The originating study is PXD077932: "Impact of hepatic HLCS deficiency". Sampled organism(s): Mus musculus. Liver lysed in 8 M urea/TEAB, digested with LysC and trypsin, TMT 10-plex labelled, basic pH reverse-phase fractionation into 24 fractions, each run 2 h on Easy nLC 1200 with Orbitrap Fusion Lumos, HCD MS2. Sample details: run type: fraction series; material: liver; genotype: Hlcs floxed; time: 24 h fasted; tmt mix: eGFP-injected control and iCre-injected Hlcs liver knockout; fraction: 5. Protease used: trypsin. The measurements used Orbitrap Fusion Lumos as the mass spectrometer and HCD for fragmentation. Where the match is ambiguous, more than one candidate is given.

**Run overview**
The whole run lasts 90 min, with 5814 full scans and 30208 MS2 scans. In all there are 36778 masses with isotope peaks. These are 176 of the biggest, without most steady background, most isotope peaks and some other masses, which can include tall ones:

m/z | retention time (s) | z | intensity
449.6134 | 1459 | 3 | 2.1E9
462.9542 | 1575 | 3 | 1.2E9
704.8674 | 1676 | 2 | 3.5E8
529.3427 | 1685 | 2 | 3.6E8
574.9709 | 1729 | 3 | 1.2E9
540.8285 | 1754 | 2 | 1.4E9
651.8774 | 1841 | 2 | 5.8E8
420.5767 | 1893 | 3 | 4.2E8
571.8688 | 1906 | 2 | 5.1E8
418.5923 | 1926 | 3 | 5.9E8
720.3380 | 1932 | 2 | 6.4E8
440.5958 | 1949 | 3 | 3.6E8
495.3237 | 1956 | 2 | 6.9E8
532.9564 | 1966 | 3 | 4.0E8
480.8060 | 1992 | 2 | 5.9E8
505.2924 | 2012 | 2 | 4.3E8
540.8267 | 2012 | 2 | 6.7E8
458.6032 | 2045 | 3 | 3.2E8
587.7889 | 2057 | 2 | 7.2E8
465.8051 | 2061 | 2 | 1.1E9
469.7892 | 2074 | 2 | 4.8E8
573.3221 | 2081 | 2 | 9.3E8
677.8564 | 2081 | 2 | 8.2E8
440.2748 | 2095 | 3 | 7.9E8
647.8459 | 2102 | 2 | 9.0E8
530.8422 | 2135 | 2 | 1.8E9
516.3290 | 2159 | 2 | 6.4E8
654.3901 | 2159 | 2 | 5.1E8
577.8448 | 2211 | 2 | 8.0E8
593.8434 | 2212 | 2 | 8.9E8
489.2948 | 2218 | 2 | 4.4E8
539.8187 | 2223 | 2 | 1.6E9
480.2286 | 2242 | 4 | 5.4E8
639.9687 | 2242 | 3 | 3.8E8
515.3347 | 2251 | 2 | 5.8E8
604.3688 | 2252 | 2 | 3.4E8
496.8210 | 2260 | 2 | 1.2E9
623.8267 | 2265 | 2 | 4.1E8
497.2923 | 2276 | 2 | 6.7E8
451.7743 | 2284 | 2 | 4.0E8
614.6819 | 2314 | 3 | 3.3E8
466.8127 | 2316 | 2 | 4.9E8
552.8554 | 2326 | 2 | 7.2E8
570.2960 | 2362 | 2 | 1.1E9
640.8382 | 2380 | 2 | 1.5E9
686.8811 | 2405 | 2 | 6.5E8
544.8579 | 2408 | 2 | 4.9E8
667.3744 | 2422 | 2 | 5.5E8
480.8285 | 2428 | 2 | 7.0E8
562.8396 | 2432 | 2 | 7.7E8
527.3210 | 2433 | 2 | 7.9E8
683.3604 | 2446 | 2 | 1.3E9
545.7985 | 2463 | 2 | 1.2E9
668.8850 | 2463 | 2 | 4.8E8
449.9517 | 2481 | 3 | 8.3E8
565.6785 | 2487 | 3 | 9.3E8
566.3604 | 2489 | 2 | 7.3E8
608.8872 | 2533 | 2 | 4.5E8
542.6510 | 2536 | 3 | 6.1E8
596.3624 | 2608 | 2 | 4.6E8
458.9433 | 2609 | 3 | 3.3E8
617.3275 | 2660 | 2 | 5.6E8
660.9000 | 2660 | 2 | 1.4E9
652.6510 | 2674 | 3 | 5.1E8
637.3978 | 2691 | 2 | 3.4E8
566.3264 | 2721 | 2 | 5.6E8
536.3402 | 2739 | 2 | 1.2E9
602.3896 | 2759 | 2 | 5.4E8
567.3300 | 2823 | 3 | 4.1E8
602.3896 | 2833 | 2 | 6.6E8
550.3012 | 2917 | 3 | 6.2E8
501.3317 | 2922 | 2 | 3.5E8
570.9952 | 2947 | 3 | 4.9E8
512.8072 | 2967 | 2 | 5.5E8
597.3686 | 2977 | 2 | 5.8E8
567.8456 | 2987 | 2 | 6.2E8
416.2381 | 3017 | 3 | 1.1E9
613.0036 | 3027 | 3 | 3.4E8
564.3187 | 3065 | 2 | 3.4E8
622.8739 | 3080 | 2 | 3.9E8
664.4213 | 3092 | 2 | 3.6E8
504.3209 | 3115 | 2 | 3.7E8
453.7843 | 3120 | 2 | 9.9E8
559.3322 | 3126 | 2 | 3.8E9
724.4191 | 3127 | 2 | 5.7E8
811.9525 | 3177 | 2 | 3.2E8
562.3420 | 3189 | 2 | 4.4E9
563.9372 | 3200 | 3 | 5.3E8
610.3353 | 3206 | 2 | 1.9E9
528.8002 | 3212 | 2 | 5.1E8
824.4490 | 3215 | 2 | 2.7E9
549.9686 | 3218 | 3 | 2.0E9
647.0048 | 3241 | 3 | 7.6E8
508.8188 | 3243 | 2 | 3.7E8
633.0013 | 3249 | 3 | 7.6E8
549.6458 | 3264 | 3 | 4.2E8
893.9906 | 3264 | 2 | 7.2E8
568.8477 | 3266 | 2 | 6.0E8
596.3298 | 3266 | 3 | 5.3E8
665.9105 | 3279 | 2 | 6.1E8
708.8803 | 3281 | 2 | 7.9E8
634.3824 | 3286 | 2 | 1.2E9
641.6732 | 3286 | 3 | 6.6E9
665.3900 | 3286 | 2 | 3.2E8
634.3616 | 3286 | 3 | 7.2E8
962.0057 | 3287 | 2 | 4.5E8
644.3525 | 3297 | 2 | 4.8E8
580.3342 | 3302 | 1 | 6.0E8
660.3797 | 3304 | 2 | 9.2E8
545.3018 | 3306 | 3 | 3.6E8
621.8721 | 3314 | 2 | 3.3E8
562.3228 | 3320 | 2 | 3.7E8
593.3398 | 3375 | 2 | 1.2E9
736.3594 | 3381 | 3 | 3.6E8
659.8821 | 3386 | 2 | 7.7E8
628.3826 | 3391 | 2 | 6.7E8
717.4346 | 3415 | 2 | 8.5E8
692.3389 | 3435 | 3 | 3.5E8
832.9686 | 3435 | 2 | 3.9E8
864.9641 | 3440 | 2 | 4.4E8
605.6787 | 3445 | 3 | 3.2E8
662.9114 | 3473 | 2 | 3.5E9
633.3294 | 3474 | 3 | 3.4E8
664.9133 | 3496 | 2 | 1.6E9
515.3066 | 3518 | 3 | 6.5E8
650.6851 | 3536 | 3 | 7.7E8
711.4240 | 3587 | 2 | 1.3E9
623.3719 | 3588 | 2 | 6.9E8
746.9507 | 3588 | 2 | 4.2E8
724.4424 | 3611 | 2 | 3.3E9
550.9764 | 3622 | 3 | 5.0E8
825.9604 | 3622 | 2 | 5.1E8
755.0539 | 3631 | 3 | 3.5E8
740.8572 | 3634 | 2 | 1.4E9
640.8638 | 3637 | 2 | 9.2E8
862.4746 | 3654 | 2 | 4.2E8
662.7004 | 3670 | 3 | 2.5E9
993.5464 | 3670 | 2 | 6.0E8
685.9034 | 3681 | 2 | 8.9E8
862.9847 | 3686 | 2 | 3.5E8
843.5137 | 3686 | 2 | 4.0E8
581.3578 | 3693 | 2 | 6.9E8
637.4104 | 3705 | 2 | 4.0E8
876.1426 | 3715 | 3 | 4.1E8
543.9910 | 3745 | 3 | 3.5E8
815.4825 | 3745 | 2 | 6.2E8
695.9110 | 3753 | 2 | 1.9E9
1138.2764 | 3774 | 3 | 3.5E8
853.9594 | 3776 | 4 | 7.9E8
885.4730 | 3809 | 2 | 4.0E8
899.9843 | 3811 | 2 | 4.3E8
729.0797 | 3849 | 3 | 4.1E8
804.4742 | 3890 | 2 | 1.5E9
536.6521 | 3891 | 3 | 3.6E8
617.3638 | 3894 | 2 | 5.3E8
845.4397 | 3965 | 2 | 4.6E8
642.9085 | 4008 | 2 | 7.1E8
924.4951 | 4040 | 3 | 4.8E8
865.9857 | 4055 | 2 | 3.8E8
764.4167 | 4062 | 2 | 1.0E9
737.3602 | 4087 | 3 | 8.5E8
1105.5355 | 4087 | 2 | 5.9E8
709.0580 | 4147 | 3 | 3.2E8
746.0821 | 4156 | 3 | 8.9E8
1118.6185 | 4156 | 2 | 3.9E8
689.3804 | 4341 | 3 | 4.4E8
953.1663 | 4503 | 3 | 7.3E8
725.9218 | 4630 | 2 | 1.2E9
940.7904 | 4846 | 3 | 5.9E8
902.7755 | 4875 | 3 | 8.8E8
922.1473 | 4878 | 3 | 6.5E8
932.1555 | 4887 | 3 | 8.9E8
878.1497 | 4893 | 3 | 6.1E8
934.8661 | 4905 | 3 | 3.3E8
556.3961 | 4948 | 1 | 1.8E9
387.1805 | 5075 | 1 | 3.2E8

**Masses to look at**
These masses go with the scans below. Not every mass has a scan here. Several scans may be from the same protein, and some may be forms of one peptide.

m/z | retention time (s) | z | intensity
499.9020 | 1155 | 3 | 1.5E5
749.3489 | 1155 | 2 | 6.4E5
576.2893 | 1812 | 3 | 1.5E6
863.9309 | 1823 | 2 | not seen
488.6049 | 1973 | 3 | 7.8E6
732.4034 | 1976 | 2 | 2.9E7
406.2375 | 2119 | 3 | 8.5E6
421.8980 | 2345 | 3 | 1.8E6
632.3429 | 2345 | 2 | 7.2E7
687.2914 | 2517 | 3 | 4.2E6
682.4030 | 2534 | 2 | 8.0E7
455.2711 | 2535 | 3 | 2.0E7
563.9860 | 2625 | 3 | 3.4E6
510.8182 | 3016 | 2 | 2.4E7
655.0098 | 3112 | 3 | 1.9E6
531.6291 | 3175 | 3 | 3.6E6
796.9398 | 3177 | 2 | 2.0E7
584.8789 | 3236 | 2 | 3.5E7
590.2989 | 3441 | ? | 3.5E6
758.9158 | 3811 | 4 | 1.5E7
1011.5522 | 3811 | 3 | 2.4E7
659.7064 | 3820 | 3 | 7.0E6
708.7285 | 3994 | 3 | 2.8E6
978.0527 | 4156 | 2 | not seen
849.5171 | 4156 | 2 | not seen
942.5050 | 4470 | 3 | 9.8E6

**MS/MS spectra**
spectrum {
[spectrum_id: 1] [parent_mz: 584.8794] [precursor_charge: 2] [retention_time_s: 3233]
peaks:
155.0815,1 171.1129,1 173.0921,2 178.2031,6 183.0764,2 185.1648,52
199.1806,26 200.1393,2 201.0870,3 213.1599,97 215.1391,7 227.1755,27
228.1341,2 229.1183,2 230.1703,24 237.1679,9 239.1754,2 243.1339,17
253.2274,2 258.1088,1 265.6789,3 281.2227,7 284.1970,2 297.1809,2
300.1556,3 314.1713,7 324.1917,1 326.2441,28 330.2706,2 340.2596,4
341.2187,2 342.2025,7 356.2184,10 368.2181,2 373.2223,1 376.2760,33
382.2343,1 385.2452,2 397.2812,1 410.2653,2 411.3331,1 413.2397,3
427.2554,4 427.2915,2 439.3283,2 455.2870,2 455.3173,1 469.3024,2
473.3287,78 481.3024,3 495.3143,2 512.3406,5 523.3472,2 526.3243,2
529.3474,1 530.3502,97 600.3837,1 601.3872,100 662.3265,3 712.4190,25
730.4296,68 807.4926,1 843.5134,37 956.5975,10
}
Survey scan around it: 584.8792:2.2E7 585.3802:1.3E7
Hits:
1) VLLLEAGPK[+229.1629] (prob. 0.99)
Fragment annotation: {"y1 +K[+229.1629]": 376.2760, "y2 +P": 473.3287, "y3 +G": 530.3502, "y4 +A": 601.3872, "y5 +E": 730.4296, "y6 +L": 843.5134, "y7 +L": 956.5975, "b2 +VL": 213.1599, "b3 +L": 326.2441, "b4 +L": 439.3283, "y2-H2O": 455.3173, "y3-H2O": 512.3406, "y5-H2O": 712.4190, "a2": 185.1648, "a4": 411.3331, "int(GP)": 155.0815, "int(EA-CO)": 173.0921, "int(EA-H2O)": 183.0764, "int(LL-CO)": 199.1806, "int(EA)": 201.0870, "int(LE-CO)": 215.1391, "int(LL)": 227.1755, "int(LE)": 243.1339, "int(EAG)": 258.1088, "int(LEA)": 314.1713, "int(LLL)": 340.2596, "int(LLE)": 356.2184, "int(LLEA)": 427.2554, "int(LLLE)": 469.3024, "intact tag": 230.1703}

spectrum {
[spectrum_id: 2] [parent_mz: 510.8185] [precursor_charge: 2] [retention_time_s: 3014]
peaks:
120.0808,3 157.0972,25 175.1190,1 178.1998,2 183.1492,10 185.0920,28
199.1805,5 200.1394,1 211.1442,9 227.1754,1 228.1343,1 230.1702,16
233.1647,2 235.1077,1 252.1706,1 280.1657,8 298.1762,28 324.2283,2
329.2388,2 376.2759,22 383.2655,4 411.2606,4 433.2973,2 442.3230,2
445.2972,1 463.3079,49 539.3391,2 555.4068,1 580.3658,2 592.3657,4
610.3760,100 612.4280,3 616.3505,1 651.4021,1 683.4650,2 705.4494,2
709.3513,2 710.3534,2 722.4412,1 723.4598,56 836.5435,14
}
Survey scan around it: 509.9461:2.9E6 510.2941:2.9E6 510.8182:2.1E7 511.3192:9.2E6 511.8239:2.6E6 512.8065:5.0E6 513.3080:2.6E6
Hits:
1) SPIIFSK[+229.1629] (prob. 0.99)
Fragment annotation: {"y1 +K[+229.1629]": 376.2759, "y2 +S": 463.3079, "y3 +F": 610.3760, "y4 +I": 723.4598, "y5 +I": 836.5435, "b2 +SP": 185.0920, "b3 +I": 298.1762, "b4 +I": 411.2606, "y2-H2O": 445.2972, "y3-H2O": 592.3657, "y4-H2O": 705.4494, "b3-H2O": 280.1657, "a2": 157.0972, "a4": 383.2655, "int(PI-CO)": 183.1492, "int(II-CO)": 199.1805, "int(PI)": 211.1442, "int(II)": 227.1754, "int(FS)": 235.1077, "int(PII)": 324.2283, "Imm-F": 120.0808, "intact tag": 230.1702}

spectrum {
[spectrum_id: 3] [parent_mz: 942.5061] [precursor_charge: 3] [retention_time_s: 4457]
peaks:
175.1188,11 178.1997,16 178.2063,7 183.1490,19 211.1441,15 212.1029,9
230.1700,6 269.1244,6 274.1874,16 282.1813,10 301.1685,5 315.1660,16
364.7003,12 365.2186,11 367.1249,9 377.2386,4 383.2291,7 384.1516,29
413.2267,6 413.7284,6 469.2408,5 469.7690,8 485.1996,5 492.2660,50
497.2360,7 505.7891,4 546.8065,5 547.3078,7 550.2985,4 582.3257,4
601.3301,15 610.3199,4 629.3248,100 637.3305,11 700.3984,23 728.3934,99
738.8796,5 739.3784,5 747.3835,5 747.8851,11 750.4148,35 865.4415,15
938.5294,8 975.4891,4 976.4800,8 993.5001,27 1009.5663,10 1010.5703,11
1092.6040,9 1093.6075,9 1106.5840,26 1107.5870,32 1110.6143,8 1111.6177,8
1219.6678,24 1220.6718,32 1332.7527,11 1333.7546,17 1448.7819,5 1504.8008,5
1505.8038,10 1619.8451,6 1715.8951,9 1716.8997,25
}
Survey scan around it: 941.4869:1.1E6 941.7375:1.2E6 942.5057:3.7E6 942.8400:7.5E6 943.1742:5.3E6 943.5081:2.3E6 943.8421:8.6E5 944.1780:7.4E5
Hits:
1) [+229.1629]-FDHVPLATPNGDILIQDLSFEVR (prob. 0.99)
Fragment annotation: {"y1 +R": 175.1188, "y2 +V": 274.1874, "y4 +FE": 550.2985, "y5 +S": 637.3305, "y6 +L": 750.4148, "y7 +D": 865.4415, "y8 +Q": 993.5001, "y9 +I": 1106.5840, "y10 +L": 1219.6678, "y11 +I": 1332.7527, "y13 +GD": 1504.8008, "y15 +PN": 1715.8951, "b1 +[+229.1629]-F": 377.2386, "b2 +D": 492.2660, "b3 +H": 629.3248, "b3++": 315.1660, "b4 +V": 728.3934, "b4++": 364.7003, "b5++ +P": 413.2267, "b6 +L": 938.5294, "b6++": 469.7690, "b7 +A": 1009.5663, "b8 +T": 1110.6143, "b12++": 747.3835, "y8-H2O": 975.4891, "y8-NH3": 976.4800, "b8-H2O": 1092.6040, "b8-H2O++": 546.8065, "a3": 601.3301, "a4": 700.3984, "int(PL-CO)": 183.1490, "int(PL)": 211.1441, "int(PN)": 212.1029, "int(PNG)": 269.1244, "int(PLA)": 282.1813, "int(PLAT)": 383.2291, "int(PNGD)": 384.1516, "int(PNGDI)": 497.2360, "int(PNGDIL)": 610.3199, "intact tag": 230.1700, "b7 isotope": 1010.5703, "b8-H2O isotope": 1093.6075, "y9 isotope": 1107.5870, "b8 isotope": 1111.6177, "y10 isotope": 1220.6718, "y11 isotope": 1333.7546}

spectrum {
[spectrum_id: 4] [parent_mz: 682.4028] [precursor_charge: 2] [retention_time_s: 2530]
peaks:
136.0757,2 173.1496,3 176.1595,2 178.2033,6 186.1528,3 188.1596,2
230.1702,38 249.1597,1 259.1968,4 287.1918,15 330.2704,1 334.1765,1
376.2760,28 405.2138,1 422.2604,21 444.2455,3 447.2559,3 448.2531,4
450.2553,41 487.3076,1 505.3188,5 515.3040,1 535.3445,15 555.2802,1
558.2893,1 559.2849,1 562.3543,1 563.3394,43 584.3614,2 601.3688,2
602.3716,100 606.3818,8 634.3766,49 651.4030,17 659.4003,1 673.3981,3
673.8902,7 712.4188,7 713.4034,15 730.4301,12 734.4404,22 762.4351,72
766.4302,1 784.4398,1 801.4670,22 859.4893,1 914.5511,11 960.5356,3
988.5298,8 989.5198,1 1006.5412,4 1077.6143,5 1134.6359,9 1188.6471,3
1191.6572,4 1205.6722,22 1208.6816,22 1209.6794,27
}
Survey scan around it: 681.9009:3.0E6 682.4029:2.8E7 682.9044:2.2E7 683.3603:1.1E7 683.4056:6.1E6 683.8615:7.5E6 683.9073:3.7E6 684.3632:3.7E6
Hits:
1) [+229.1629]-GYLAQPEK[+229.1629] (prob. 0.99)
Fragment annotation: {"y1 +K[+229.1629]": 376.2760, "y2 +E": 505.3188, "y3 +P": 602.3716, "y4 +Q": 730.4301, "y5 +A": 801.4670, "y6 +L": 914.5511, "y7 +Y": 1077.6143, "b1 +[+229.1629]-G": 287.1918, "b2 +Y": 450.2553, "b3 +L": 563.3394, "b4 +A": 634.3766, "b5 +Q": 762.4351, "b6 +P": 859.4893, "b7 +E": 988.5298, "y2-H2O": 487.3076, "y3-H2O": 584.3614, "y4-H2O": 712.4188, "y4-NH3": 713.4034, "y5-NH3": 784.4398, "a1": 259.1968, "a2": 422.2604, "a3": 535.3445, "a4": 606.3818, "a5": 734.4404, "a7": 960.5356, "parent-H2O++": 673.3981, "parent-NH3++": 673.8902, "Imm-Y": 136.0757, "intact tag": 230.1702}

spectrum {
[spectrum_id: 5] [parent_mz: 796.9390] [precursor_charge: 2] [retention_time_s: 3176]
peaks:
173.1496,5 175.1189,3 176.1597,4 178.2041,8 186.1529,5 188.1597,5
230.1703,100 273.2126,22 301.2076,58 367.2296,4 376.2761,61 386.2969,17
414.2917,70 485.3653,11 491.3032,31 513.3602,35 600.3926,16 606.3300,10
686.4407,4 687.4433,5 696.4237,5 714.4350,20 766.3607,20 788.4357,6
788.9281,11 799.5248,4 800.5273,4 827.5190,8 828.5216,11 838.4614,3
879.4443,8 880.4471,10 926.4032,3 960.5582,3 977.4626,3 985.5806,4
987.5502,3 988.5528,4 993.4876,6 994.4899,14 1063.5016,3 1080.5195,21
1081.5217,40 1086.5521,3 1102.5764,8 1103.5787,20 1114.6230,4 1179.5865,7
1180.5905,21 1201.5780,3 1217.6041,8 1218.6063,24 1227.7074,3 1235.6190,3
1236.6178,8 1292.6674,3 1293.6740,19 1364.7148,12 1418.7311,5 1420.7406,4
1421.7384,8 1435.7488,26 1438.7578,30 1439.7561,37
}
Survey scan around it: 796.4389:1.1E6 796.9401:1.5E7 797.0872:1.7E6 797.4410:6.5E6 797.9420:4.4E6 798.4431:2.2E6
Hits:
1) [+229.1629]-ALVSNLC[+57.0215]DDK[+229.1629] (prob. 0.99)
Fragment annotation: {"y1 +K[+229.1629]": 376.2761, "y2 +D": 491.3032, "y3 +D": 606.3300, "y4 +C[+57.0215]": 766.3607, "y5 +L": 879.4443, "y6 +N": 993.4876, "y7 +S": 1080.5195, "y8 +V": 1179.5865, "y9 +L": 1292.6674, "b1 +[+229.1629]-A": 301.2076, "b2 +L": 414.2917, "b3 +V": 513.3602, "b4 +S": 600.3926, "b5 +N": 714.4350, "b6 +L": 827.5190, "b7 +C[+57.0215]": 987.5502, "b8 +D": 1102.5764, "b9 +D": 1217.6041, "y7-NH3": 1063.5016, "b5-H2O": 696.4237, "a1": 273.2126, "a2": 386.2969, "a3": 485.3653, "a5": 686.4407, "a6": 799.5248, "intact tag": 230.1703}

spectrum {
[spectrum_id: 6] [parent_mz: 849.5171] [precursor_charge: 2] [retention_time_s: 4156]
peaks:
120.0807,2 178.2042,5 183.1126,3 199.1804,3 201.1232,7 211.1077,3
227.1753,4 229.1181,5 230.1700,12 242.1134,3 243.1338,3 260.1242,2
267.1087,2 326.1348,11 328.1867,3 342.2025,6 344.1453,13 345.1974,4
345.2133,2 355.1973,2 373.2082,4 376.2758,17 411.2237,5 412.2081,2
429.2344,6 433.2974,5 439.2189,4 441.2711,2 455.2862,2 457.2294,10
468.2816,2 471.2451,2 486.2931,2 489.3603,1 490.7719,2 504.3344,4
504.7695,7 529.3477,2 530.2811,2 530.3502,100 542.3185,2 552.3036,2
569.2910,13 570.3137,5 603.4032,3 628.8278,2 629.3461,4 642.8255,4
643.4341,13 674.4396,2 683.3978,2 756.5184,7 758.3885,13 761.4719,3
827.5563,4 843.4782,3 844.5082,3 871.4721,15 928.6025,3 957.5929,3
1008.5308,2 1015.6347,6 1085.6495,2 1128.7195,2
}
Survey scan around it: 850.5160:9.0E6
Hits:
1) EVDILISTALIPGK[+229.1629] (prob. 0.99)
Fragment annotation: {"y1 +K[+229.1629]": 376.2758, "y2 +G": 433.2974, "y3 +P": 530.3502, "y4 +I": 643.4341, "y5 +L": 756.5184, "y6 +A": 827.5563, "y7 +T": 928.6025, "y8 +S": 1015.6347, "y9 +I": 1128.7195, "b2 +EV": 229.1181, "b3 +D": 344.1453, "b4 +I": 457.2294, "b5 +L": 570.3137, "b6 +I": 683.3978, "b8 +ST": 871.4721, "b2-H2O": 211.1077, "b3-H2O": 326.1348, "b4-H2O": 439.2189, "b5-H2O": 552.3036, "a2": 201.1232, "a4": 429.2344, "a5": 542.3185, "a8": 843.4782, "int(IL-CO)": 199.1804, "int(IL)": 227.1753, "int(STA-H2O)": 242.1134, "int(STA)": 260.1242, "int(VDI)": 328.1867, "int(DIL)": 342.2025, "int(ISTA)": 373.2082, "int(VDIL)": 441.2711, "int(DILI)": 455.2862, "intact tag": 230.1700}

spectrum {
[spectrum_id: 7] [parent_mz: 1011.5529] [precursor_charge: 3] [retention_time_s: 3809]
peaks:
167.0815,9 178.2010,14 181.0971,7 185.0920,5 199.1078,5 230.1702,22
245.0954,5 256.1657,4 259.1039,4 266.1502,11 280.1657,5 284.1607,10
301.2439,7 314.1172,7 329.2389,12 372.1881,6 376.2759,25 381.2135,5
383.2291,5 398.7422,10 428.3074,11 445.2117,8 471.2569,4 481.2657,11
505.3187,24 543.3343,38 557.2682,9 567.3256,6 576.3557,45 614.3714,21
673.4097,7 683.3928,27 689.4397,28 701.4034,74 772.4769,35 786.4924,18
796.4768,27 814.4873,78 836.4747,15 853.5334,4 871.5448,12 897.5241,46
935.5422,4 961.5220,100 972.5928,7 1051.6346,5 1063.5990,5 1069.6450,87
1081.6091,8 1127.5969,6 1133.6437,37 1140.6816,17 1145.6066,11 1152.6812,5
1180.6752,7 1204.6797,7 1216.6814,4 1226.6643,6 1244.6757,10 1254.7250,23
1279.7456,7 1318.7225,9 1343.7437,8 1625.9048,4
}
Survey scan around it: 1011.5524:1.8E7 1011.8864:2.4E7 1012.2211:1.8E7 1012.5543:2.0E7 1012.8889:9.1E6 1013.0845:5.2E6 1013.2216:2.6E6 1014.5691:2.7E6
Hits:
1) [+229.1629]-VVDASIM[+15.9949]PSVVSGNLNAPTVM[+15.9949]IAEK[+229.1629] (prob. 0.99)
Fragment annotation: {"y1 +K[+229.1629]": 376.2759, "y2 +E": 505.3187, "y3 +A": 576.3557, "y4 +I": 689.4397, "y5 +M[+15.9949]": 836.4747, "y6 +V": 935.5422, "y8 +PT": 1133.6437, "y8++": 567.3256, "y9 +A": 1204.6797, "y10 +N": 1318.7225, "b1 +[+229.1629]-V": 329.2389, "b2 +V": 428.3074, "b3 +D": 543.3343, "b4 +A": 614.3714, "b5 +S": 701.4034, "b6 +I": 814.4873, "b7 +M[+15.9949]": 961.5220, "b9 +PS": 1145.6066, "b10 +V": 1244.6757, "b11 +V": 1343.7437, "y3-NH3++": 280.1657, "y5-CH4SO": 772.4769, "y6-CH4SO": 871.5448, "y7-CH4SO": 972.5928, "y8-CH4SO": 1069.6450, "y9-CH4SO": 1140.6816, "y10-CH4SO": 1254.7250, "y14-CH4SO": 1625.9048, "b5-H2O": 683.3928, "b6-H2O": 796.4768, "b7-CH4SO": 897.5241, "b9-CH4SO": 1081.6091, "b9-H2O": 1127.5969, "b10-CH4SO": 1180.6752, "b10-H2O": 1226.6643, "b11-CH4SO": 1279.7456, "a1": 301.2439, "a5": 673.4097, "a6": 786.4924, "a10": 1216.6814, "int(PS-H2O)": 167.0815, "int(PT-H2O)": 181.0971, "int(PS)": 185.0920, "int(PT)": 199.1078, "int(M[+15.9949]P)": 245.0954, "int(SGN)": 259.1039, "int(PSV-H2O)": 266.1502, "int(PSV)": 284.1607, "int(SGNL)": 372.1881, "int(PSVV)": 383.2291, "int(SIM[+15.9949]P)": 445.2117, "intact tag": 230.1702}

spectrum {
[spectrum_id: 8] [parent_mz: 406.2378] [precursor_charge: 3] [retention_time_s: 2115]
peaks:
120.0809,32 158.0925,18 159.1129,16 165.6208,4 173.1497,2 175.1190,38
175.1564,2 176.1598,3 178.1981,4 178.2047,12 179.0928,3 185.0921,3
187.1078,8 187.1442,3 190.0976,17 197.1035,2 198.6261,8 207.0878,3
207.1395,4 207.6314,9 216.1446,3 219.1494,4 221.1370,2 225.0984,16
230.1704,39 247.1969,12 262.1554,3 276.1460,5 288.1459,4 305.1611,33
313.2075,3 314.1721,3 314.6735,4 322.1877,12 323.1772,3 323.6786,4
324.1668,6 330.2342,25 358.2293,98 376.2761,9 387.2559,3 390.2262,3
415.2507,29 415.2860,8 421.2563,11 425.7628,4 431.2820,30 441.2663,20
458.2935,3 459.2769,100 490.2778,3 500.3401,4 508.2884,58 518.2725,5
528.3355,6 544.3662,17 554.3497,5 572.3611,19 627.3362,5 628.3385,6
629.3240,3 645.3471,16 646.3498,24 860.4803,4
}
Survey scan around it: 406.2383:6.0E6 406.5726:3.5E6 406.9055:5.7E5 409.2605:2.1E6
Hits:
1) [+229.1629]-QTIHSVFR (prob. 0.99)
Fragment annotation: {"y1 +R": 175.1190, "y2 +F": 322.1877, "y3 +V": 421.2563, "y4 +S": 508.2884, "y5 +H": 645.3471, "y5++": 323.1772, "b1 +[+229.1629]-Q": 358.2293, "b2 +T": 459.2769, "b3 +I": 572.3611, "y1-NH3": 158.0925, "y2-NH3": 305.1611, "y4-H2O": 490.2778, "y5-H2O": 627.3362, "y5-H2O++": 314.1721, "b2-H2O": 441.2663, "b3-H2O": 554.3497, "a1": 330.2342, "a2": 431.2820, "a3": 544.3662, "int(SV-CO)": 159.1129, "int(SV)": 187.1078, "int(HS-CO)": 197.1035, "int(HS-H2O)": 207.0878, "int(HS)": 225.0984, "int(HSV)": 324.1668, "Imm-F": 120.0809, "intact tag": 230.1704}

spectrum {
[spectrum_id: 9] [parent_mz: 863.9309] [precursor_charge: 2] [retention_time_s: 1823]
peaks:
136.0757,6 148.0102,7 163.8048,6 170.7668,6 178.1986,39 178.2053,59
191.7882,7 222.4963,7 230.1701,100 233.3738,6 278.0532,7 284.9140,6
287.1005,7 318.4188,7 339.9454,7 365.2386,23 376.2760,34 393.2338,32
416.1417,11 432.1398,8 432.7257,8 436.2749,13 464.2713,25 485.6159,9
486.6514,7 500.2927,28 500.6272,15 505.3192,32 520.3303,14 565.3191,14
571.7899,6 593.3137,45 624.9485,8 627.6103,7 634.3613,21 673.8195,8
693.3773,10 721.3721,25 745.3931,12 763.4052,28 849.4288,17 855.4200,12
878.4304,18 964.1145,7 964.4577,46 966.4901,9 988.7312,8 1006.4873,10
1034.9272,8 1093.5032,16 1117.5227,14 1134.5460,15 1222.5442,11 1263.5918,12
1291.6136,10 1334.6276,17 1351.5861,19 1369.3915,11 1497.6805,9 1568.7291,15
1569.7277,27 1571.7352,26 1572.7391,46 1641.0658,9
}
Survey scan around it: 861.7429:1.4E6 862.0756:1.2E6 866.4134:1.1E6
Hits:
1) [+229.1629]-YAEQQDEEEK[+229.1629] (prob. 0.99)
Fragment annotation: {"y1 +K[+229.1629]": 376.2760, "y2 +E": 505.3192, "y3 +E": 634.3613, "y4 +E": 763.4052, "y5 +D": 878.4304, "y6 +Q": 1006.4873, "y7 +Q": 1134.5460, "y8 +E": 1263.5918, "y9 +A": 1334.6276, "b1 +[+229.1629]-Y": 393.2338, "b2 +A": 464.2713, "b3 +E": 593.3137, "b4 +Q": 721.3721, "b5 +Q": 849.4288, "b6 +D": 964.4577, "b7 +E": 1093.5032, "b8 +E": 1222.5442, "b9 +E": 1351.5861, "y4-H2O": 745.3931, "y7-NH3": 1117.5227, "a1": 365.2386, "a2": 436.2749, "a3": 565.3191, "a4": 693.3773, "parent-NH3++": 855.4200, "Imm-Y": 136.0757, "intact tag": 230.1701}

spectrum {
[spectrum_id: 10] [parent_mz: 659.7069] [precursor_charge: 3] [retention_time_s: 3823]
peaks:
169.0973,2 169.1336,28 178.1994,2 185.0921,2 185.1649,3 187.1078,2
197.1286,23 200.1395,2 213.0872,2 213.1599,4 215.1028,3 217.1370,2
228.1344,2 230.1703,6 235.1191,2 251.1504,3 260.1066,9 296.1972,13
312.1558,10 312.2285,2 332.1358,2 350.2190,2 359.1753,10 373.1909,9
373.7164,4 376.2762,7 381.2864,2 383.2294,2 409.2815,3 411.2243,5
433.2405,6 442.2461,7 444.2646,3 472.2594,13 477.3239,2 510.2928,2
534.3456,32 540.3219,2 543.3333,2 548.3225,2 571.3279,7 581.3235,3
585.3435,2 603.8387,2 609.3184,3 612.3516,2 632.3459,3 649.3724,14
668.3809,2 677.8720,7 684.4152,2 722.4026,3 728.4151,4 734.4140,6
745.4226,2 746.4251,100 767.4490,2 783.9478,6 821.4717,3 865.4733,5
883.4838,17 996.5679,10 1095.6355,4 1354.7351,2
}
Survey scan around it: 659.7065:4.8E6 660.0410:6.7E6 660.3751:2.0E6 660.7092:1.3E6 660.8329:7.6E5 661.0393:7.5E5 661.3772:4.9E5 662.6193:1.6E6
Hits:
1) VDPVVIMQVIHPDGTK[+229.1629] (prob. 0.99)
Fragment annotation: {"y1 +K[+229.1629]": 376.2762, "y2 +T": 477.3239, "y3 +G": 534.3456, "y4 +D": 649.3724, "y5 +P": 746.4251, "y5++": 373.7164, "y6 +H": 883.4838, "y6++": 442.2461, "y7 +I": 996.5679, "y8 +V": 1095.6355, "y8++": 548.3225, "y9++ +Q": 612.3516, "y10 +M": 1354.7351, "y10++": 677.8720, "y11++ +I": 734.4140, "y12++ +V": 783.9478, "b2 +VD": 215.1028, "b3 +P": 312.1558, "b4 +V": 411.2243, "b5 +V": 510.2928, "y4-NH3": 632.3459, "y5-H2O": 728.4151, "y6-H2O": 865.4733, "y6-H2O++": 433.2405, "y9-NH3++": 603.8387, "a2": 187.1078, "a4": 383.2294, "int(PV-CO)": 169.1336, "int(DP-CO)": 185.0921, "int(VI-CO)": 185.1649, "int(PV)": 197.1286, "int(QV-CO)": 200.1395, "int(DP)": 213.0872, "int(VI)": 213.1599, "int(QV)": 228.1344, "int(HP)": 235.1191, "int(IH)": 251.1504, "int(MQ)": 260.1066, "int(PVV)": 296.1972, "int(VVI)": 312.2285, "int(VIH)": 350.2190, "int(MQV)": 359.1753, "int(IMQ)": 373.1909, "int(PVVI)": 409.2815, "int(VIMQ)": 472.2594, "int(PVVIM)": 540.3219, "int(PVVIMQ)": 668.3809, "intact tag": 230.1703}

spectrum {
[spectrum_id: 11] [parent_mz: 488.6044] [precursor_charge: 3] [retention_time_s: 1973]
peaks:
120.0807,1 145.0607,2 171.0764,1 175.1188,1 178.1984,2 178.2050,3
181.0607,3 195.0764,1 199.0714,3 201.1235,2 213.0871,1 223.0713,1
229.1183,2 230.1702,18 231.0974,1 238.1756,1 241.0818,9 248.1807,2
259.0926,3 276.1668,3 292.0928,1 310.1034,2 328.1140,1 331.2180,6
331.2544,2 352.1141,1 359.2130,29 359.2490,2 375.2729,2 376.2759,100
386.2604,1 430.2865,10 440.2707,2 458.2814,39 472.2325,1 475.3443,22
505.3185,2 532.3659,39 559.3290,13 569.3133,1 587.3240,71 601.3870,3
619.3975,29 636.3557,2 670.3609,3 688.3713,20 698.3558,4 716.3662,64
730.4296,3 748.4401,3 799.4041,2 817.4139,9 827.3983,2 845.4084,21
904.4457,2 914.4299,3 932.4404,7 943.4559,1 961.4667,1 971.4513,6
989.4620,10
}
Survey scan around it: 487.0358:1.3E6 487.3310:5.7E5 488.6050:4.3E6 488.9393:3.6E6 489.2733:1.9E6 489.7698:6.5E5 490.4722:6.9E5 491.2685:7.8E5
Hits:
1) [+229.1629]-EVEEESGVK[+229.1629] (prob. 0.99)
Fragment annotation: {"y1 +K[+229.1629]": 376.2759, "y2 +V": 475.3443, "y2++": 238.1756, "y3 +G": 532.3659, "y4 +S": 619.3975, "y5 +E": 748.4401, "b1 +[+229.1629]-E": 359.2130, "b2 +V": 458.2814, "b3 +E": 587.3240, "b4 +E": 716.3662, "b5 +E": 845.4084, "b6 +S": 932.4404, "b7 +G": 989.4620, "y1-NH3": 359.2490, "y4-H2O": 601.3870, "y5-H2O": 730.4296, "b2-H2O": 440.2707, "b3-H2O": 569.3133, "b4-H2O": 698.3558, "b5-H2O": 827.3983, "b6-H2O": 914.4299, "b7-H2O": 971.4513, "a1": 331.2180, "a2": 430.2865, "a3": 559.3290, "a4": 688.3713, "a5": 817.4139, "a6": 904.4457, "a7": 961.4667, "int(SG)": 145.0607, "int(VE-CO)": 201.1235, "int(VE)": 229.1183, "int(EE-CO)": 231.0974, "int(EE-H2O)": 241.0818, "int(EE)": 259.0926, "intact tag": 230.1702}

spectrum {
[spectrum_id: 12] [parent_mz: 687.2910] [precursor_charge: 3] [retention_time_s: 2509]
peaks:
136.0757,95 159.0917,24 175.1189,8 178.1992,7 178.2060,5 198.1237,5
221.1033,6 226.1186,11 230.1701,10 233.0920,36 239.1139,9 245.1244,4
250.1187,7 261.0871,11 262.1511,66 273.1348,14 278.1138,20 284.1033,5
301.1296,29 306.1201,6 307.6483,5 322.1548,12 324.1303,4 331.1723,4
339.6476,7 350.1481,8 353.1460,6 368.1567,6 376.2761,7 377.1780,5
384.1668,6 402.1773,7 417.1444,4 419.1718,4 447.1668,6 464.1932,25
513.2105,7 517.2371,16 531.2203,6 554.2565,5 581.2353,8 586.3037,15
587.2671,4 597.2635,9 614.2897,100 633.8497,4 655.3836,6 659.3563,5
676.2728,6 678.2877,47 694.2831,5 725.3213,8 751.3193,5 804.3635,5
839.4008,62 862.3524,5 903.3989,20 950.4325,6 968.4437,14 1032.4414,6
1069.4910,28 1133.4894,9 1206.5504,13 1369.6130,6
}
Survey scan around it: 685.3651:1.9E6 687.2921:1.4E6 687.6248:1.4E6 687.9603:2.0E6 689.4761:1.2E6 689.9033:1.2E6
Hits:
1) YNWYYHTEPQPGM[+15.9949]DSR (prob. 0.95)
Fragment annotation: {"y1 +R": 175.1189, "y2 +S": 262.1511, "y3 +D": 377.1780, "y5 +GM[+15.9949]": 581.2353, "y6 +P": 678.2877, "y6++": 339.6476, "y8 +PQ": 903.3989, "y9 +E": 1032.4414, "y10 +T": 1133.4894, "b2 +YN": 278.1138, "b3 +W": 464.1932, "y2-NH3": 245.1244, "y5-CH4SO": 517.2371, "y6-CH4SO": 614.2897, "y6-CH4SO++": 307.6483, "y8-CH4SO": 839.4008, "y9-CH4SO": 968.4437, "y10-CH4SO": 1069.4910, "y11-CH4SO": 1206.5504, "y12-CH4SO": 1369.6130, "b2-NH3": 261.0871, "b3-NH3": 447.1668, "a2": 250.1187, "int(HTE-H2O)": 350.1481, "int(HTE)": 368.1567, "int(YHT-H2O)": 384.1668, "int(YHT)": 402.1773, "int(PGM[+15.9949]D)": 417.1444, "int(WYY)": 513.2105, "int(YHTE)": 531.2203, "Imm-Y": 136.0757, "Imm-W": 159.0917}

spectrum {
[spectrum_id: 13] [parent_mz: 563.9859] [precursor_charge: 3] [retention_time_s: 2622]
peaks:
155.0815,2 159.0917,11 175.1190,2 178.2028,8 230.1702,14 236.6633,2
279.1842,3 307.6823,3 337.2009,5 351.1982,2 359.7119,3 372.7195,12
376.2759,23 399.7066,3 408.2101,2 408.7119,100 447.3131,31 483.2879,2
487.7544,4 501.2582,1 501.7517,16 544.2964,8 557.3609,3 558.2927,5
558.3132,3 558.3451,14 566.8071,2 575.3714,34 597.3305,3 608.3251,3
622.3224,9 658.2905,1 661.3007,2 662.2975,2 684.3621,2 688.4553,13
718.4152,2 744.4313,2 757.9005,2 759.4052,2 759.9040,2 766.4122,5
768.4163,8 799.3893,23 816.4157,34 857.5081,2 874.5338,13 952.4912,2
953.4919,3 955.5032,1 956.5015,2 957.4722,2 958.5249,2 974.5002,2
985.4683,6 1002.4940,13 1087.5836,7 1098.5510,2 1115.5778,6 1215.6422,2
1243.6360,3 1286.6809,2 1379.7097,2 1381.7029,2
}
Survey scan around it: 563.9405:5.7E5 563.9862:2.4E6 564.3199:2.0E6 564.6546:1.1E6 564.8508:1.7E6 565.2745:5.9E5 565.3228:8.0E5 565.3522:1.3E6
Hits:
1) [+229.1629]-RNNSDWLQAK[+229.1629] (prob. 0.99)
Fragment annotation: {"y1 +K[+229.1629]": 376.2759, "y2 +A": 447.3131, "y3 +Q": 575.3714, "y4 +L": 688.4553, "y5 +W": 874.5338, "b3++ +[+229.1629]-RNN": 307.6823, "b4++ +S": 351.1982, "b5 +D": 816.4157, "b5++": 408.7119, "b6 +W": 1002.4940, "b6++": 501.7517, "b7 +L": 1115.5778, "b7++": 558.2927, "b8 +Q": 1243.6360, "b8++": 622.3224, "y3-H2O": 557.3609, "y3-NH3": 558.3451, "y5-NH3": 857.5081, "b2-NH3": 483.2879, "b3-NH3": 597.3305, "b4-NH3": 684.3621, "b5-NH3": 799.3893, "b5-H2O++": 399.7066, "b6-NH3": 985.4683, "b7-NH3": 1098.5510, "a6": 974.5002, "a7": 1087.5836, "a8": 1215.6422, "parent-NH3+++": 558.3132, "Imm-W": 159.0917, "intact tag": 230.1702}

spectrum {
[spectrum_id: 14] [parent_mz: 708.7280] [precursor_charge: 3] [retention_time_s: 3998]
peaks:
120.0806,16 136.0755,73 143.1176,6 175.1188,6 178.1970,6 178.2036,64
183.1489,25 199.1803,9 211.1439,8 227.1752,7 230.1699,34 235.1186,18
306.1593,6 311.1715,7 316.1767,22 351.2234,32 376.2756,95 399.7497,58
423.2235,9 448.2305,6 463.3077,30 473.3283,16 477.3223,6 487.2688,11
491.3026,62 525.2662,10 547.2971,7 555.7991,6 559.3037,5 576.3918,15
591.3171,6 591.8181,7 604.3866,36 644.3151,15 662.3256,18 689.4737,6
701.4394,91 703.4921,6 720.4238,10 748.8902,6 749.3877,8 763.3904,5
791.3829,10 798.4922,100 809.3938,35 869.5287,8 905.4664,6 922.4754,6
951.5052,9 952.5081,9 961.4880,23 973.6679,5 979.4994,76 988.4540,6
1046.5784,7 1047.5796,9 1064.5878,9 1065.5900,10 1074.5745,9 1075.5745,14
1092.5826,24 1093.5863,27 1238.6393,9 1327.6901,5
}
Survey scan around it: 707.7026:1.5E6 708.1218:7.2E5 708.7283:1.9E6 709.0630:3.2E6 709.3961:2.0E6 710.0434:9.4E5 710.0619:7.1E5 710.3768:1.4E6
Hits:
1) HPVNVDFLGIYAPPIDK[+229.1629] (prob. 0.99)
Fragment annotation: {"y1 +K[+229.1629]": 376.2756, "y2 +D": 491.3026, "y3 +I": 604.3866, "y4 +P": 701.4394, "y4++": 351.2234, "y5 +P": 798.4922, "y5++": 399.7497, "y6 +A": 869.5287, "b2 +HP": 235.1186, "b4 +VN": 448.2305, "b5 +V": 547.2971, "b6 +D": 662.3256, "b7 +F": 809.3938, "b8 +L": 922.4754, "b9 +G": 979.4994, "b10 +I": 1092.5826, "b3-H2O": 316.1767, "b6-H2O": 644.3151, "b7-H2O": 791.3829, "b9-H2O": 961.4880, "b10-H2O": 1074.5745, "a9": 951.5052, "a10": 1064.5878, "int(PI-CO)": 183.1489, "int(PI)": 211.1439, "int(PVN)": 311.1715, "int(PPID)": 423.2235, "int(PVNVD)": 525.2662, "Imm-F": 120.0806, "Imm-Y": 136.0755, "intact tag": 230.1699, "a9 isotope": 952.5081, "a10 isotope": 1065.5900, "b10 isotope": 1093.5863}

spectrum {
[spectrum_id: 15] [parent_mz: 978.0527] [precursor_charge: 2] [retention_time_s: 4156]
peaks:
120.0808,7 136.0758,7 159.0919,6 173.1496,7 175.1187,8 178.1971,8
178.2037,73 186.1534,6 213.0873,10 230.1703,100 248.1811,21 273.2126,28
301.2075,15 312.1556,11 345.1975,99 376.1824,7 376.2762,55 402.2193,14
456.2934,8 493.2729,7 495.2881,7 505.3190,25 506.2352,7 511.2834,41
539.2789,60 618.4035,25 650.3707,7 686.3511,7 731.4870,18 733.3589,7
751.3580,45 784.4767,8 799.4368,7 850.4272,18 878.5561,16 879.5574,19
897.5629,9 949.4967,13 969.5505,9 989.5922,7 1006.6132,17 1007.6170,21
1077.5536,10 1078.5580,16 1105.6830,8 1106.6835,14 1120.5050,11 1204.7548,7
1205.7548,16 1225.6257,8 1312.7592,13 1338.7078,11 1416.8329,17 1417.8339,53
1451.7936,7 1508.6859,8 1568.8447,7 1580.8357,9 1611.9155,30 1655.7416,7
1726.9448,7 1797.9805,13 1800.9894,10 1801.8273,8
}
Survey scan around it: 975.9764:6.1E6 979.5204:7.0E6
Hits:
1) [+229.1629]-N[+0.9840]GHPDVVQFLLEK[+229.1629] (prob. 0.99)
Fragment annotation: {"y1 +K[+229.1629]": 376.2762, "y2 +E": 505.3190, "y3 +L": 618.4035, "y4 +L": 731.4870, "y5 +F": 878.5561, "y6 +Q": 1006.6132, "y7 +V": 1105.6830, "y8 +V": 1204.7548, "y10 +PD": 1416.8329, "b1 +[+229.1629]-N[+0.9840]": 345.1975, "b2 +G": 402.2193, "b3 +H": 539.2789, "b5 +PD": 751.3580, "b6 +V": 850.4272, "b7 +V": 949.4967, "b8 +Q": 1077.5536, "y6-NH3": 989.5922, "a3": 511.2834, "parent-NH3++": 969.5505, "int(PD)": 213.0873, "int(PDV)": 312.1556, "int(PDVVQF)": 686.3511, "Imm-F": 120.0808, "intact tag": 230.1703, "y6 isotope": 1007.6170}

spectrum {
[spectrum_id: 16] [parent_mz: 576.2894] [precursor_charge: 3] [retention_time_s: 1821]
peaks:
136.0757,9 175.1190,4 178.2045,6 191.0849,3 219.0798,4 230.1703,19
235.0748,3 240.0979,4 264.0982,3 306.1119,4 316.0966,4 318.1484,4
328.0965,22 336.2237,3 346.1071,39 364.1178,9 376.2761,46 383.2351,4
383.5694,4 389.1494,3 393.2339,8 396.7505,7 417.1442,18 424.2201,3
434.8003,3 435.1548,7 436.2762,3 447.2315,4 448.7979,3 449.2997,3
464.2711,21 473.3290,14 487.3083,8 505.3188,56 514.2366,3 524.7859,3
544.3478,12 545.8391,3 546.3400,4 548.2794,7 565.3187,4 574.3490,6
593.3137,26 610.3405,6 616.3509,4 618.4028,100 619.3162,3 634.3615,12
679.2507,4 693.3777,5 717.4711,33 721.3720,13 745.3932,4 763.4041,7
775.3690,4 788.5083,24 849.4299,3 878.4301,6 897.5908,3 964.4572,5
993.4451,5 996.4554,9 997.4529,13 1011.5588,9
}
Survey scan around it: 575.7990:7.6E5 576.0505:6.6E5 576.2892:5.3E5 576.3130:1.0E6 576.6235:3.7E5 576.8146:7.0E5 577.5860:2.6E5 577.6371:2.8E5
Same neutral mass as scan 9, at another charge and at about the same time. Shared peaks include that scan's b4, b5, b6, y1, y2, y3, y4 and y5.
Hits:
1) [+229.1629]-YAEQQDEEEK[+229.1629] (prob. 0.99)
Fragment annotation: {"y1 +K[+229.1629]": 376.2761, "y2 +E": 505.3188, "y3 +E": 634.3615, "y4 +E": 763.4041, "y5 +D": 878.4301, "b1 +[+229.1629]-Y": 393.2339, "b2 +A": 464.2711, "b3 +E": 593.3137, "b4 +Q": 721.3720, "b5 +Q": 849.4299, "b6 +D": 964.4572, "y2-H2O": 487.3083, "y3-H2O": 616.3509, "y4-H2O": 745.3932, "a2": 436.2762, "a3": 565.3187, "a4": 693.3777, "Imm-Y": 136.0757, "intact tag": 230.1703}

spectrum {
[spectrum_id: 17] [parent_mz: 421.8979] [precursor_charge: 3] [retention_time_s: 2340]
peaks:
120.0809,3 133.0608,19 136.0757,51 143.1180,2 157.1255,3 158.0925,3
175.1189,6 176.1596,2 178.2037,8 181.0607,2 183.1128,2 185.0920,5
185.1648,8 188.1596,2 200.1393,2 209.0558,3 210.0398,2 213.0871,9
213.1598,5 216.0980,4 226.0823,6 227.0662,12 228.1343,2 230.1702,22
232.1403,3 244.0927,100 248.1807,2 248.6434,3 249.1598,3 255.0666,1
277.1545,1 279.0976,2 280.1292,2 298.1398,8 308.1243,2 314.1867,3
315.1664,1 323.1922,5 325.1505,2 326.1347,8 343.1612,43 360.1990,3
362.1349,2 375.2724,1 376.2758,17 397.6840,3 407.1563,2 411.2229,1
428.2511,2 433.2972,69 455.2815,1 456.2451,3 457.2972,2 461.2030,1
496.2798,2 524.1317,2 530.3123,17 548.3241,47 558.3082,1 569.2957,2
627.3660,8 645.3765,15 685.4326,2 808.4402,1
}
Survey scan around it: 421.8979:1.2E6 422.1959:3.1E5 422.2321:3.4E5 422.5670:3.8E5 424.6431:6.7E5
Hits:
1) DQVIYPDGK[+229.1629] (prob. 0.99)
Fragment annotation: {"y1 +K[+229.1629]": 376.2758, "y2 +G": 433.2972, "y3 +D": 548.3241, "y4 +P": 645.3765, "y4++": 323.1922, "y5 +Y": 808.4402, "b2 +DQ": 244.0927, "b3 +V": 343.1612, "b4 +I": 456.2451, "y3-H2O": 530.3123, "y4-H2O": 627.3660, "y4-H2O++": 314.1867, "b2-H2O": 226.0823, "b2-NH3": 227.0662, "b3-H2O": 325.1505, "b3-NH3": 326.1347, "a2": 216.0980, "a3": 315.1664, "a4": 428.2511, "int(PD-CO)": 185.0920, "int(VI-CO)": 185.1648, "int(QV-CO)": 200.1393, "int(PD)": 213.0871, "int(VI)": 213.1598, "int(QV)": 228.1343, "int(IY-CO)": 249.1598, "int(IY)": 277.1545, "Imm-Y": 136.0757, "intact tag": 230.1702}

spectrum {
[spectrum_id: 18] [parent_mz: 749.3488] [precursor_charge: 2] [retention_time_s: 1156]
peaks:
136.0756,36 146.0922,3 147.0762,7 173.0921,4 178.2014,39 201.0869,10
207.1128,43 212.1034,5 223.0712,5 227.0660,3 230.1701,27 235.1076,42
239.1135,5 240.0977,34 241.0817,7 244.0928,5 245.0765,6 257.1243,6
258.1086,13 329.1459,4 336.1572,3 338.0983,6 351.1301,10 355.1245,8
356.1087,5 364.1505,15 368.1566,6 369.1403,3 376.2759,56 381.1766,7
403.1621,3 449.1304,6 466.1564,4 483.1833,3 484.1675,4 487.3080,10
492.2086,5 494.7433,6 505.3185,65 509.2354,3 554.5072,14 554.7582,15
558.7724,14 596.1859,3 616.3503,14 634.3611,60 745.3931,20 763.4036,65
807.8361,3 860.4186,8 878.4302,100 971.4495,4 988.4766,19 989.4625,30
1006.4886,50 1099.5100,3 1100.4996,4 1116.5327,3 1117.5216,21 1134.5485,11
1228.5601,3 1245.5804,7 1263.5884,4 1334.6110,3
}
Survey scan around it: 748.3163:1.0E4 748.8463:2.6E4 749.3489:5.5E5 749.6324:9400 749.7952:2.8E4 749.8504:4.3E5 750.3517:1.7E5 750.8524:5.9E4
Relative to scan 16, the neutral mass is about 229.16 Da lighter. Shared peaks include scan 16's y1, y2, y3, y4 and y5. Moved by the same mass: scan 16's b2 to 235.1076, b3 to 364.1505, b4 to 492.2086.
Hits:
1) YAEQQDEEEK[+229.1629] (prob. 0.99)
Fragment annotation: {"y1 +K[+229.1629]": 376.2759, "y2 +E": 505.3185, "y3 +E": 634.3611, "y4 +E": 763.4036, "y5 +D": 878.4302, "y6 +Q": 1006.4886, "y7 +Q": 1134.5485, "y8 +E": 1263.5884, "b2 +YA": 235.1076, "b3 +E": 364.1505, "b4 +Q": 492.2086, "y2-H2O": 487.3080, "y3-H2O": 616.3503, "y4-H2O": 745.3931, "y5-H2O": 860.4186, "y6-H2O": 988.4766, "y6-NH3": 989.4625, "y6-H2O++": 494.7433, "y7-H2O": 1116.5327, "y7-NH3": 1117.5216, "y7-H2O++": 558.7724, "y8-H2O": 1245.5804, "a2": 207.1128, "a3": 336.1572, "int(AE-CO)": 173.0921, "int(AE)": 201.0869, "int(DE-H2O)": 227.0660, "int(EQ-H2O)": 240.0977, "int(QD)": 244.0928, "int(DE)": 245.0765, "int(QQ)": 257.1243, "int(EQ)": 258.1086, "int(AEQ)": 329.1459, "Imm-Y": 136.0756, "intact tag": 230.1701}

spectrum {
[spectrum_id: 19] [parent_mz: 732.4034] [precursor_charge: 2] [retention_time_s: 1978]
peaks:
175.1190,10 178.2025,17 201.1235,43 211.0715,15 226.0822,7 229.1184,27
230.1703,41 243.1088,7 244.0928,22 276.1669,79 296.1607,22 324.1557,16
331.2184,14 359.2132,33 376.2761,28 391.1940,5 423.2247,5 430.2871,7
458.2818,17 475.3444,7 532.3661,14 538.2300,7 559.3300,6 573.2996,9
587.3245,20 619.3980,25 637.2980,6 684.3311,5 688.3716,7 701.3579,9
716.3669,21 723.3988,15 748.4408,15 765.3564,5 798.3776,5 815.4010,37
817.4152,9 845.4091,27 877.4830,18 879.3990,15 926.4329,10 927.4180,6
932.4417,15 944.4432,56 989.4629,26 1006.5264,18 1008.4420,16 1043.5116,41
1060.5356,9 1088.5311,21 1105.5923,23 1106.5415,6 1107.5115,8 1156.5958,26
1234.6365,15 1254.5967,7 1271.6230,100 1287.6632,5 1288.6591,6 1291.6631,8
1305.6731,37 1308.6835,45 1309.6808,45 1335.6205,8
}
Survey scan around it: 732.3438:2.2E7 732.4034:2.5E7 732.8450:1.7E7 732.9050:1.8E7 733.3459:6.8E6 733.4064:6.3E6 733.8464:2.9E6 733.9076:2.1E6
The same neutral mass as scan 11, at another charge and at about the same time. The peaks in common include that scan's b5, b6, b7, y1, y2, y3, y4 and y5.
Hits:
1) [+229.1629]-EVEEESGVK[+229.1629] (prob. 0.99)
Fragment annotation: {"y1 +K[+229.1629]": 376.2761, "y2 +V": 475.3444, "y3 +G": 532.3661, "y4 +S": 619.3980, "y5 +E": 748.4408, "y6 +E": 877.4830, "y7 +E": 1006.5264, "y8 +V": 1105.5923, "b1 +[+229.1629]-E": 359.2132, "b2 +V": 458.2818, "b3 +E": 587.3245, "b4 +E": 716.3669, "b5 +E": 845.4091, "b6 +S": 932.4417, "b7 +G": 989.4629, "b8 +V": 1088.5311, "a1": 331.2184, "a2": 430.2871, "a3": 559.3300, "a4": 688.3716, "a5": 817.4152, "a8": 1060.5356, "parent-H2O++": 723.3988, "intact tag": 230.1703}

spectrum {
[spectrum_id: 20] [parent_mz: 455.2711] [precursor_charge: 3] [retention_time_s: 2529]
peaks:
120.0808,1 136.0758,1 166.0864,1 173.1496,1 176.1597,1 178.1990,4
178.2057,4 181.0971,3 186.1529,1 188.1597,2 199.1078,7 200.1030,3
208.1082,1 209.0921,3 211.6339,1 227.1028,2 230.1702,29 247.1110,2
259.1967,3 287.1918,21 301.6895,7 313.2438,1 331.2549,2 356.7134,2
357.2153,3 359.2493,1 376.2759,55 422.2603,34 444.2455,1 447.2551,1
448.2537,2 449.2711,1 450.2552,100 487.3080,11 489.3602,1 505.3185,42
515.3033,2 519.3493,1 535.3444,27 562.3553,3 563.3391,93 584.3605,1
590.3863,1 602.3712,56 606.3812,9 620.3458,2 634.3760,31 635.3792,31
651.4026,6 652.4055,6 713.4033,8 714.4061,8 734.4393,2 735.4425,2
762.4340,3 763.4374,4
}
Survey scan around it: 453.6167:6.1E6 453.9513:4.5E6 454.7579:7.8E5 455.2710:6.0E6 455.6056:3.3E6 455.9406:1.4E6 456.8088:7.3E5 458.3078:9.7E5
The same neutral mass as scan 4, at another charge and at about the same time. The peaks in common include that scan's b1, b2, b3, b4, b5, y1, y2 and y3.
Hits:
1) [+229.1629]-GYLAQPEK[+229.1629] (prob. 0.99)
Fragment annotation: {"y1 +K[+229.1629]": 376.2759, "y2 +E": 505.3185, "y3 +P": 602.3712, "y3++": 301.6895, "b1 +[+229.1629]-G": 287.1918, "b2 +Y": 450.2552, "b3 +L": 563.3391, "b4 +A": 634.3760, "b5 +Q": 762.4340, "y1-NH3": 359.2493, "y2-H2O": 487.3080, "y3-H2O": 584.3605, "y4-NH3": 713.4033, "y4-H2O++": 356.7134, "a1": 259.1967, "a2": 422.2603, "a3": 535.3444, "a4": 606.3812, "a5": 734.4393, "parent-H2O+++": 449.2711, "int(PE-CO)": 199.1078, "int(AQ)": 200.1030, "int(PE-H2O)": 209.0921, "int(PE)": 227.1028, "Imm-Y": 136.0758, "intact tag": 230.1702}

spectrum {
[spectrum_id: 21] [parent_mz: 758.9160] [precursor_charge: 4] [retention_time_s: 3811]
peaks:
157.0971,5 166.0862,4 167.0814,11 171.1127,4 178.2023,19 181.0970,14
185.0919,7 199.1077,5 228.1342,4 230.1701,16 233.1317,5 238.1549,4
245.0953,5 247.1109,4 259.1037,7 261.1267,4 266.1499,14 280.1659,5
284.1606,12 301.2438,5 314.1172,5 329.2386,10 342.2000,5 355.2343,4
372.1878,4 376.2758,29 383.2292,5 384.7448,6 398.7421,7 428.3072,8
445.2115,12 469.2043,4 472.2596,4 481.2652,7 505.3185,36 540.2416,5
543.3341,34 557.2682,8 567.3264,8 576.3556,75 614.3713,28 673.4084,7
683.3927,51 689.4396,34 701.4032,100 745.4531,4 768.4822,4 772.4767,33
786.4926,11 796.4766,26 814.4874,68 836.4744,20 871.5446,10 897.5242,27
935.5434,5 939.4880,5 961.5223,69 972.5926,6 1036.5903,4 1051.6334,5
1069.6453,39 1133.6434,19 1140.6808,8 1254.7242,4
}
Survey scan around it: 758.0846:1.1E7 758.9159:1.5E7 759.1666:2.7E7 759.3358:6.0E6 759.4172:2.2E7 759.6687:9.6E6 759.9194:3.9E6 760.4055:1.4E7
The same neutral mass as scan 7, in a different charge state and at about the same time. Recurring here: scan 7's y1, y2, y3, y4, y5, y6, y8 and y8++.
Hits:
1) [+229.1629]-VVDASIM[+15.9949]PSVVSGNLNAPTVM[+15.9949]IAEK[+229.1629] (prob. 0.99)
Fragment annotation: {"y1 +K[+229.1629]": 376.2758, "y2 +E": 505.3185, "y3 +A": 576.3556, "y4 +I": 689.4396, "y5 +M[+15.9949]": 836.4744, "y6 +V": 935.5434, "y7 +T": 1036.5903, "y8 +P": 1133.6434, "y8++": 567.3264, "b1 +[+229.1629]-V": 329.2386, "b2 +V": 428.3072, "b3 +D": 543.3341, "b4 +A": 614.3713, "b5 +S": 701.4032, "b6 +I": 814.4874, "b7 +M[+15.9949]": 961.5223, "y3-NH3++": 280.1659, "y5-CH4SO": 772.4767, "y6-CH4SO": 871.5446, "y7-CH4SO": 972.5926, "y8-CH4SO": 1069.6453, "y9-CH4SO": 1140.6808, "y10-CH4SO": 1254.7242, "b5-H2O": 683.3927, "b6-H2O": 796.4766, "b7-CH4SO": 897.5242, "a1": 301.2438, "a5": 673.4084, "a6": 786.4926, "int(PS-CO)": 157.0971, "int(PS-H2O)": 167.0814, "int(PT-CO)": 171.1127, "int(PT-H2O)": 181.0970, "int(PS)": 185.0919, "int(PT)": 199.1077, "int(NL)": 228.1342, "int(IM[+15.9949]-CO)": 233.1317, "int(M[+15.9949]P)": 245.0953, "int(VM[+15.9949])": 247.1109, "int(SGN)": 259.1037, "int(IM[+15.9949])": 261.1267, "int(PSV-H2O)": 266.1499, "int(PSV)": 284.1606, "int(SGNL)": 372.1878, "int(PSVV)": 383.2292, "int(SIM[+15.9949]P)": 445.2115, "intact tag": 230.1701}

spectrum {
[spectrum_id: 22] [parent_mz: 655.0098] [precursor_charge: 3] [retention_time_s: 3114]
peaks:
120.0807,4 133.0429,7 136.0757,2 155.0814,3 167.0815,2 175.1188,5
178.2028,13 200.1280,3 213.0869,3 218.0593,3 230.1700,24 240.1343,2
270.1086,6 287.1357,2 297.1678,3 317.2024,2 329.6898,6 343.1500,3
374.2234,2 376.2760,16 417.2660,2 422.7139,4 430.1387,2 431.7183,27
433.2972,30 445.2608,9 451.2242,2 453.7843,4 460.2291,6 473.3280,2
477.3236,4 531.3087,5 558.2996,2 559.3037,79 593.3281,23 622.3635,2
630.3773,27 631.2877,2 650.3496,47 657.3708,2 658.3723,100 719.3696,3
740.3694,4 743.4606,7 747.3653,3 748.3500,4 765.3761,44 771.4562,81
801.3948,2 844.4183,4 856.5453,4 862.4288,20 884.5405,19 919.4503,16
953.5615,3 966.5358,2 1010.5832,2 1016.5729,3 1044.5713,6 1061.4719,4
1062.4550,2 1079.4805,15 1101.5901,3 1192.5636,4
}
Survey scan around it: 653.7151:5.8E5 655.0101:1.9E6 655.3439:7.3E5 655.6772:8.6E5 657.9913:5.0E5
Hits:
1) [+229.1629]-SGANVLIC[+57.0215]GPN[+0.9840]GC[+57.0215]GK[+229.1629] (prob. 0.99)
Fragment annotation: {"y1 +K[+229.1629]": 376.2760, "y2 +G": 433.2972, "y3 +C[+57.0215]": 593.3281, "y3++": 297.1678, "y4 +G": 650.3496, "y5 +N[+0.9840]": 765.3761, "y6 +P": 862.4288, "y6++": 431.7183, "y7 +G": 919.4503, "y7++": 460.2291, "y8 +C[+57.0215]": 1079.4805, "y9 +I": 1192.5636, "b1 +[+229.1629]-S": 317.2024, "b2 +G": 374.2234, "b3 +A": 445.2608, "b4 +N": 559.3037, "b5 +V": 658.3723, "b6 +L": 771.4562, "b7 +I": 884.5405, "b8 +C[+57.0215]": 1044.5713, "b9 +G": 1101.5901, "y5-NH3": 748.3500, "y8-NH3": 1062.4550, "a3": 417.2660, "a4": 531.3087, "a5": 630.3773, "a6": 743.4606, "a7": 856.5453, "a8": 1016.5729, "int(GP)": 155.0814, "int(PN[+0.9840])": 213.0869, "int(C[+57.0215]G)": 218.0593, "int(GPN[+0.9840])": 270.1086, "int(C[+57.0215]GPN[+0.9840])": 430.1387, "Imm-C(cam)": 133.0429, "intact tag": 230.1700}

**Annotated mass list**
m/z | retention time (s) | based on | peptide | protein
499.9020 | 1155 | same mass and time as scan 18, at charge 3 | YAEQQDEEEK[+229.1629] | Dhx29
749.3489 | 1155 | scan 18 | YAEQQDEEEK[+229.1629] | Dhx29
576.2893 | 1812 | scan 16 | [+229.1629]-YAEQQDEEEK[+229.1629] | Dhx29
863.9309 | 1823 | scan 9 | [+229.1629]-YAEQQDEEEK[+229.1629] | Dhx29
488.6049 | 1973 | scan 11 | [+229.1629]-EVEEESGVK[+229.1629] | Nudt12
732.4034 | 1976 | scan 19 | [+229.1629]-EVEEESGVK[+229.1629] | Nudt12
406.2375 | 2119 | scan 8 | [+229.1629]-QTIHSVFR | Abcd3
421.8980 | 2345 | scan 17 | DQVIYPDGK[+229.1629] | Abcd3
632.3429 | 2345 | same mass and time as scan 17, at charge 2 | DQVIYPDGK[+229.1629] | Abcd3
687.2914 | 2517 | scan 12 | YNWYYHTEPQPGM[+15.9949]DSR | Chdh
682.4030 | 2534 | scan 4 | [+229.1629]-GYLAQPEK[+229.1629] | Nudt12
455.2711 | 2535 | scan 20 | [+229.1629]-GYLAQPEK[+229.1629] | Nudt12
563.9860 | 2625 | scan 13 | [+229.1629]-RNNSDWLQAK[+229.1629] | Nudt12
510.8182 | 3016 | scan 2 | SPIIFSK[+229.1629] | Fahd2a
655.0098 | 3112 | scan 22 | [+229.1629]-SGANVLIC[+57.0215]GPN[+0.9840]GC[+57.0215]GK[+229.1629] | Abcd3
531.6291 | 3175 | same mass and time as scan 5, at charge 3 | [+229.1629]-ALVSNLC[+57.0215]DDK[+229.1629] | Chdh
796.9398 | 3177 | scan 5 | [+229.1629]-ALVSNLC[+57.0215]DDK[+229.1629] | Chdh
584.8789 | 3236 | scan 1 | VLLLEAGPK[+229.1629] | Chdh
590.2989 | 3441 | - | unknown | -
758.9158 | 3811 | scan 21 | [+229.1629]-VVDASIM[+15.9949]PSVVSGNLNAPTVM[+15.9949]IAEK[+229.1629] | Chdh
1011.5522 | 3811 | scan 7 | [+229.1629]-VVDASIM[+15.9949]PSVVSGNLNAPTVM[+15.9949]IAEK[+229.1629] | Chdh
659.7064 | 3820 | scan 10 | VDPVVIMQVIHPDGTK[+229.1629] | Nudt12
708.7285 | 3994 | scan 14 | HPVNVDFLGIYAPPIDK[+229.1629] | Itih2
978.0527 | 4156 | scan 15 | [+229.1629]-N[+0.9840]GHPDVVQFLLEK[+229.1629] | Nudt12
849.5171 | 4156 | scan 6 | EVDILISTALIPGK[+229.1629] | Nnt
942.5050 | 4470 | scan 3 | [+229.1629]-FDHVPLATPNGDILIQDLSFEVR | Abcd3

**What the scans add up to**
- Scans 1, 5, 7, 12 and 21: 4 peptides of Choline dehydrogenase, mitochondrial (Chdh, Q8BJ64). These scans cover residues 69-77, 95-120 and 544-568 of its 596 residues.
- Scans 3, 8, 17 and 22: 4 peptides of ATP-binding cassette sub-family D member 3 (Abcd3, P55096). These scans cover residues 290-297, 442-479 and 521-529 of its 659 residues.
- Scans 4, 10, 11, 13, 15, 19 and 20: 5 peptides of NAD-capped RNA hydrolase NUDT12 (Nudt12, Q9DCN1). These scans cover residues 56-68, 133-142, 186-193, 321-336 and 370-378 of its 462 residues.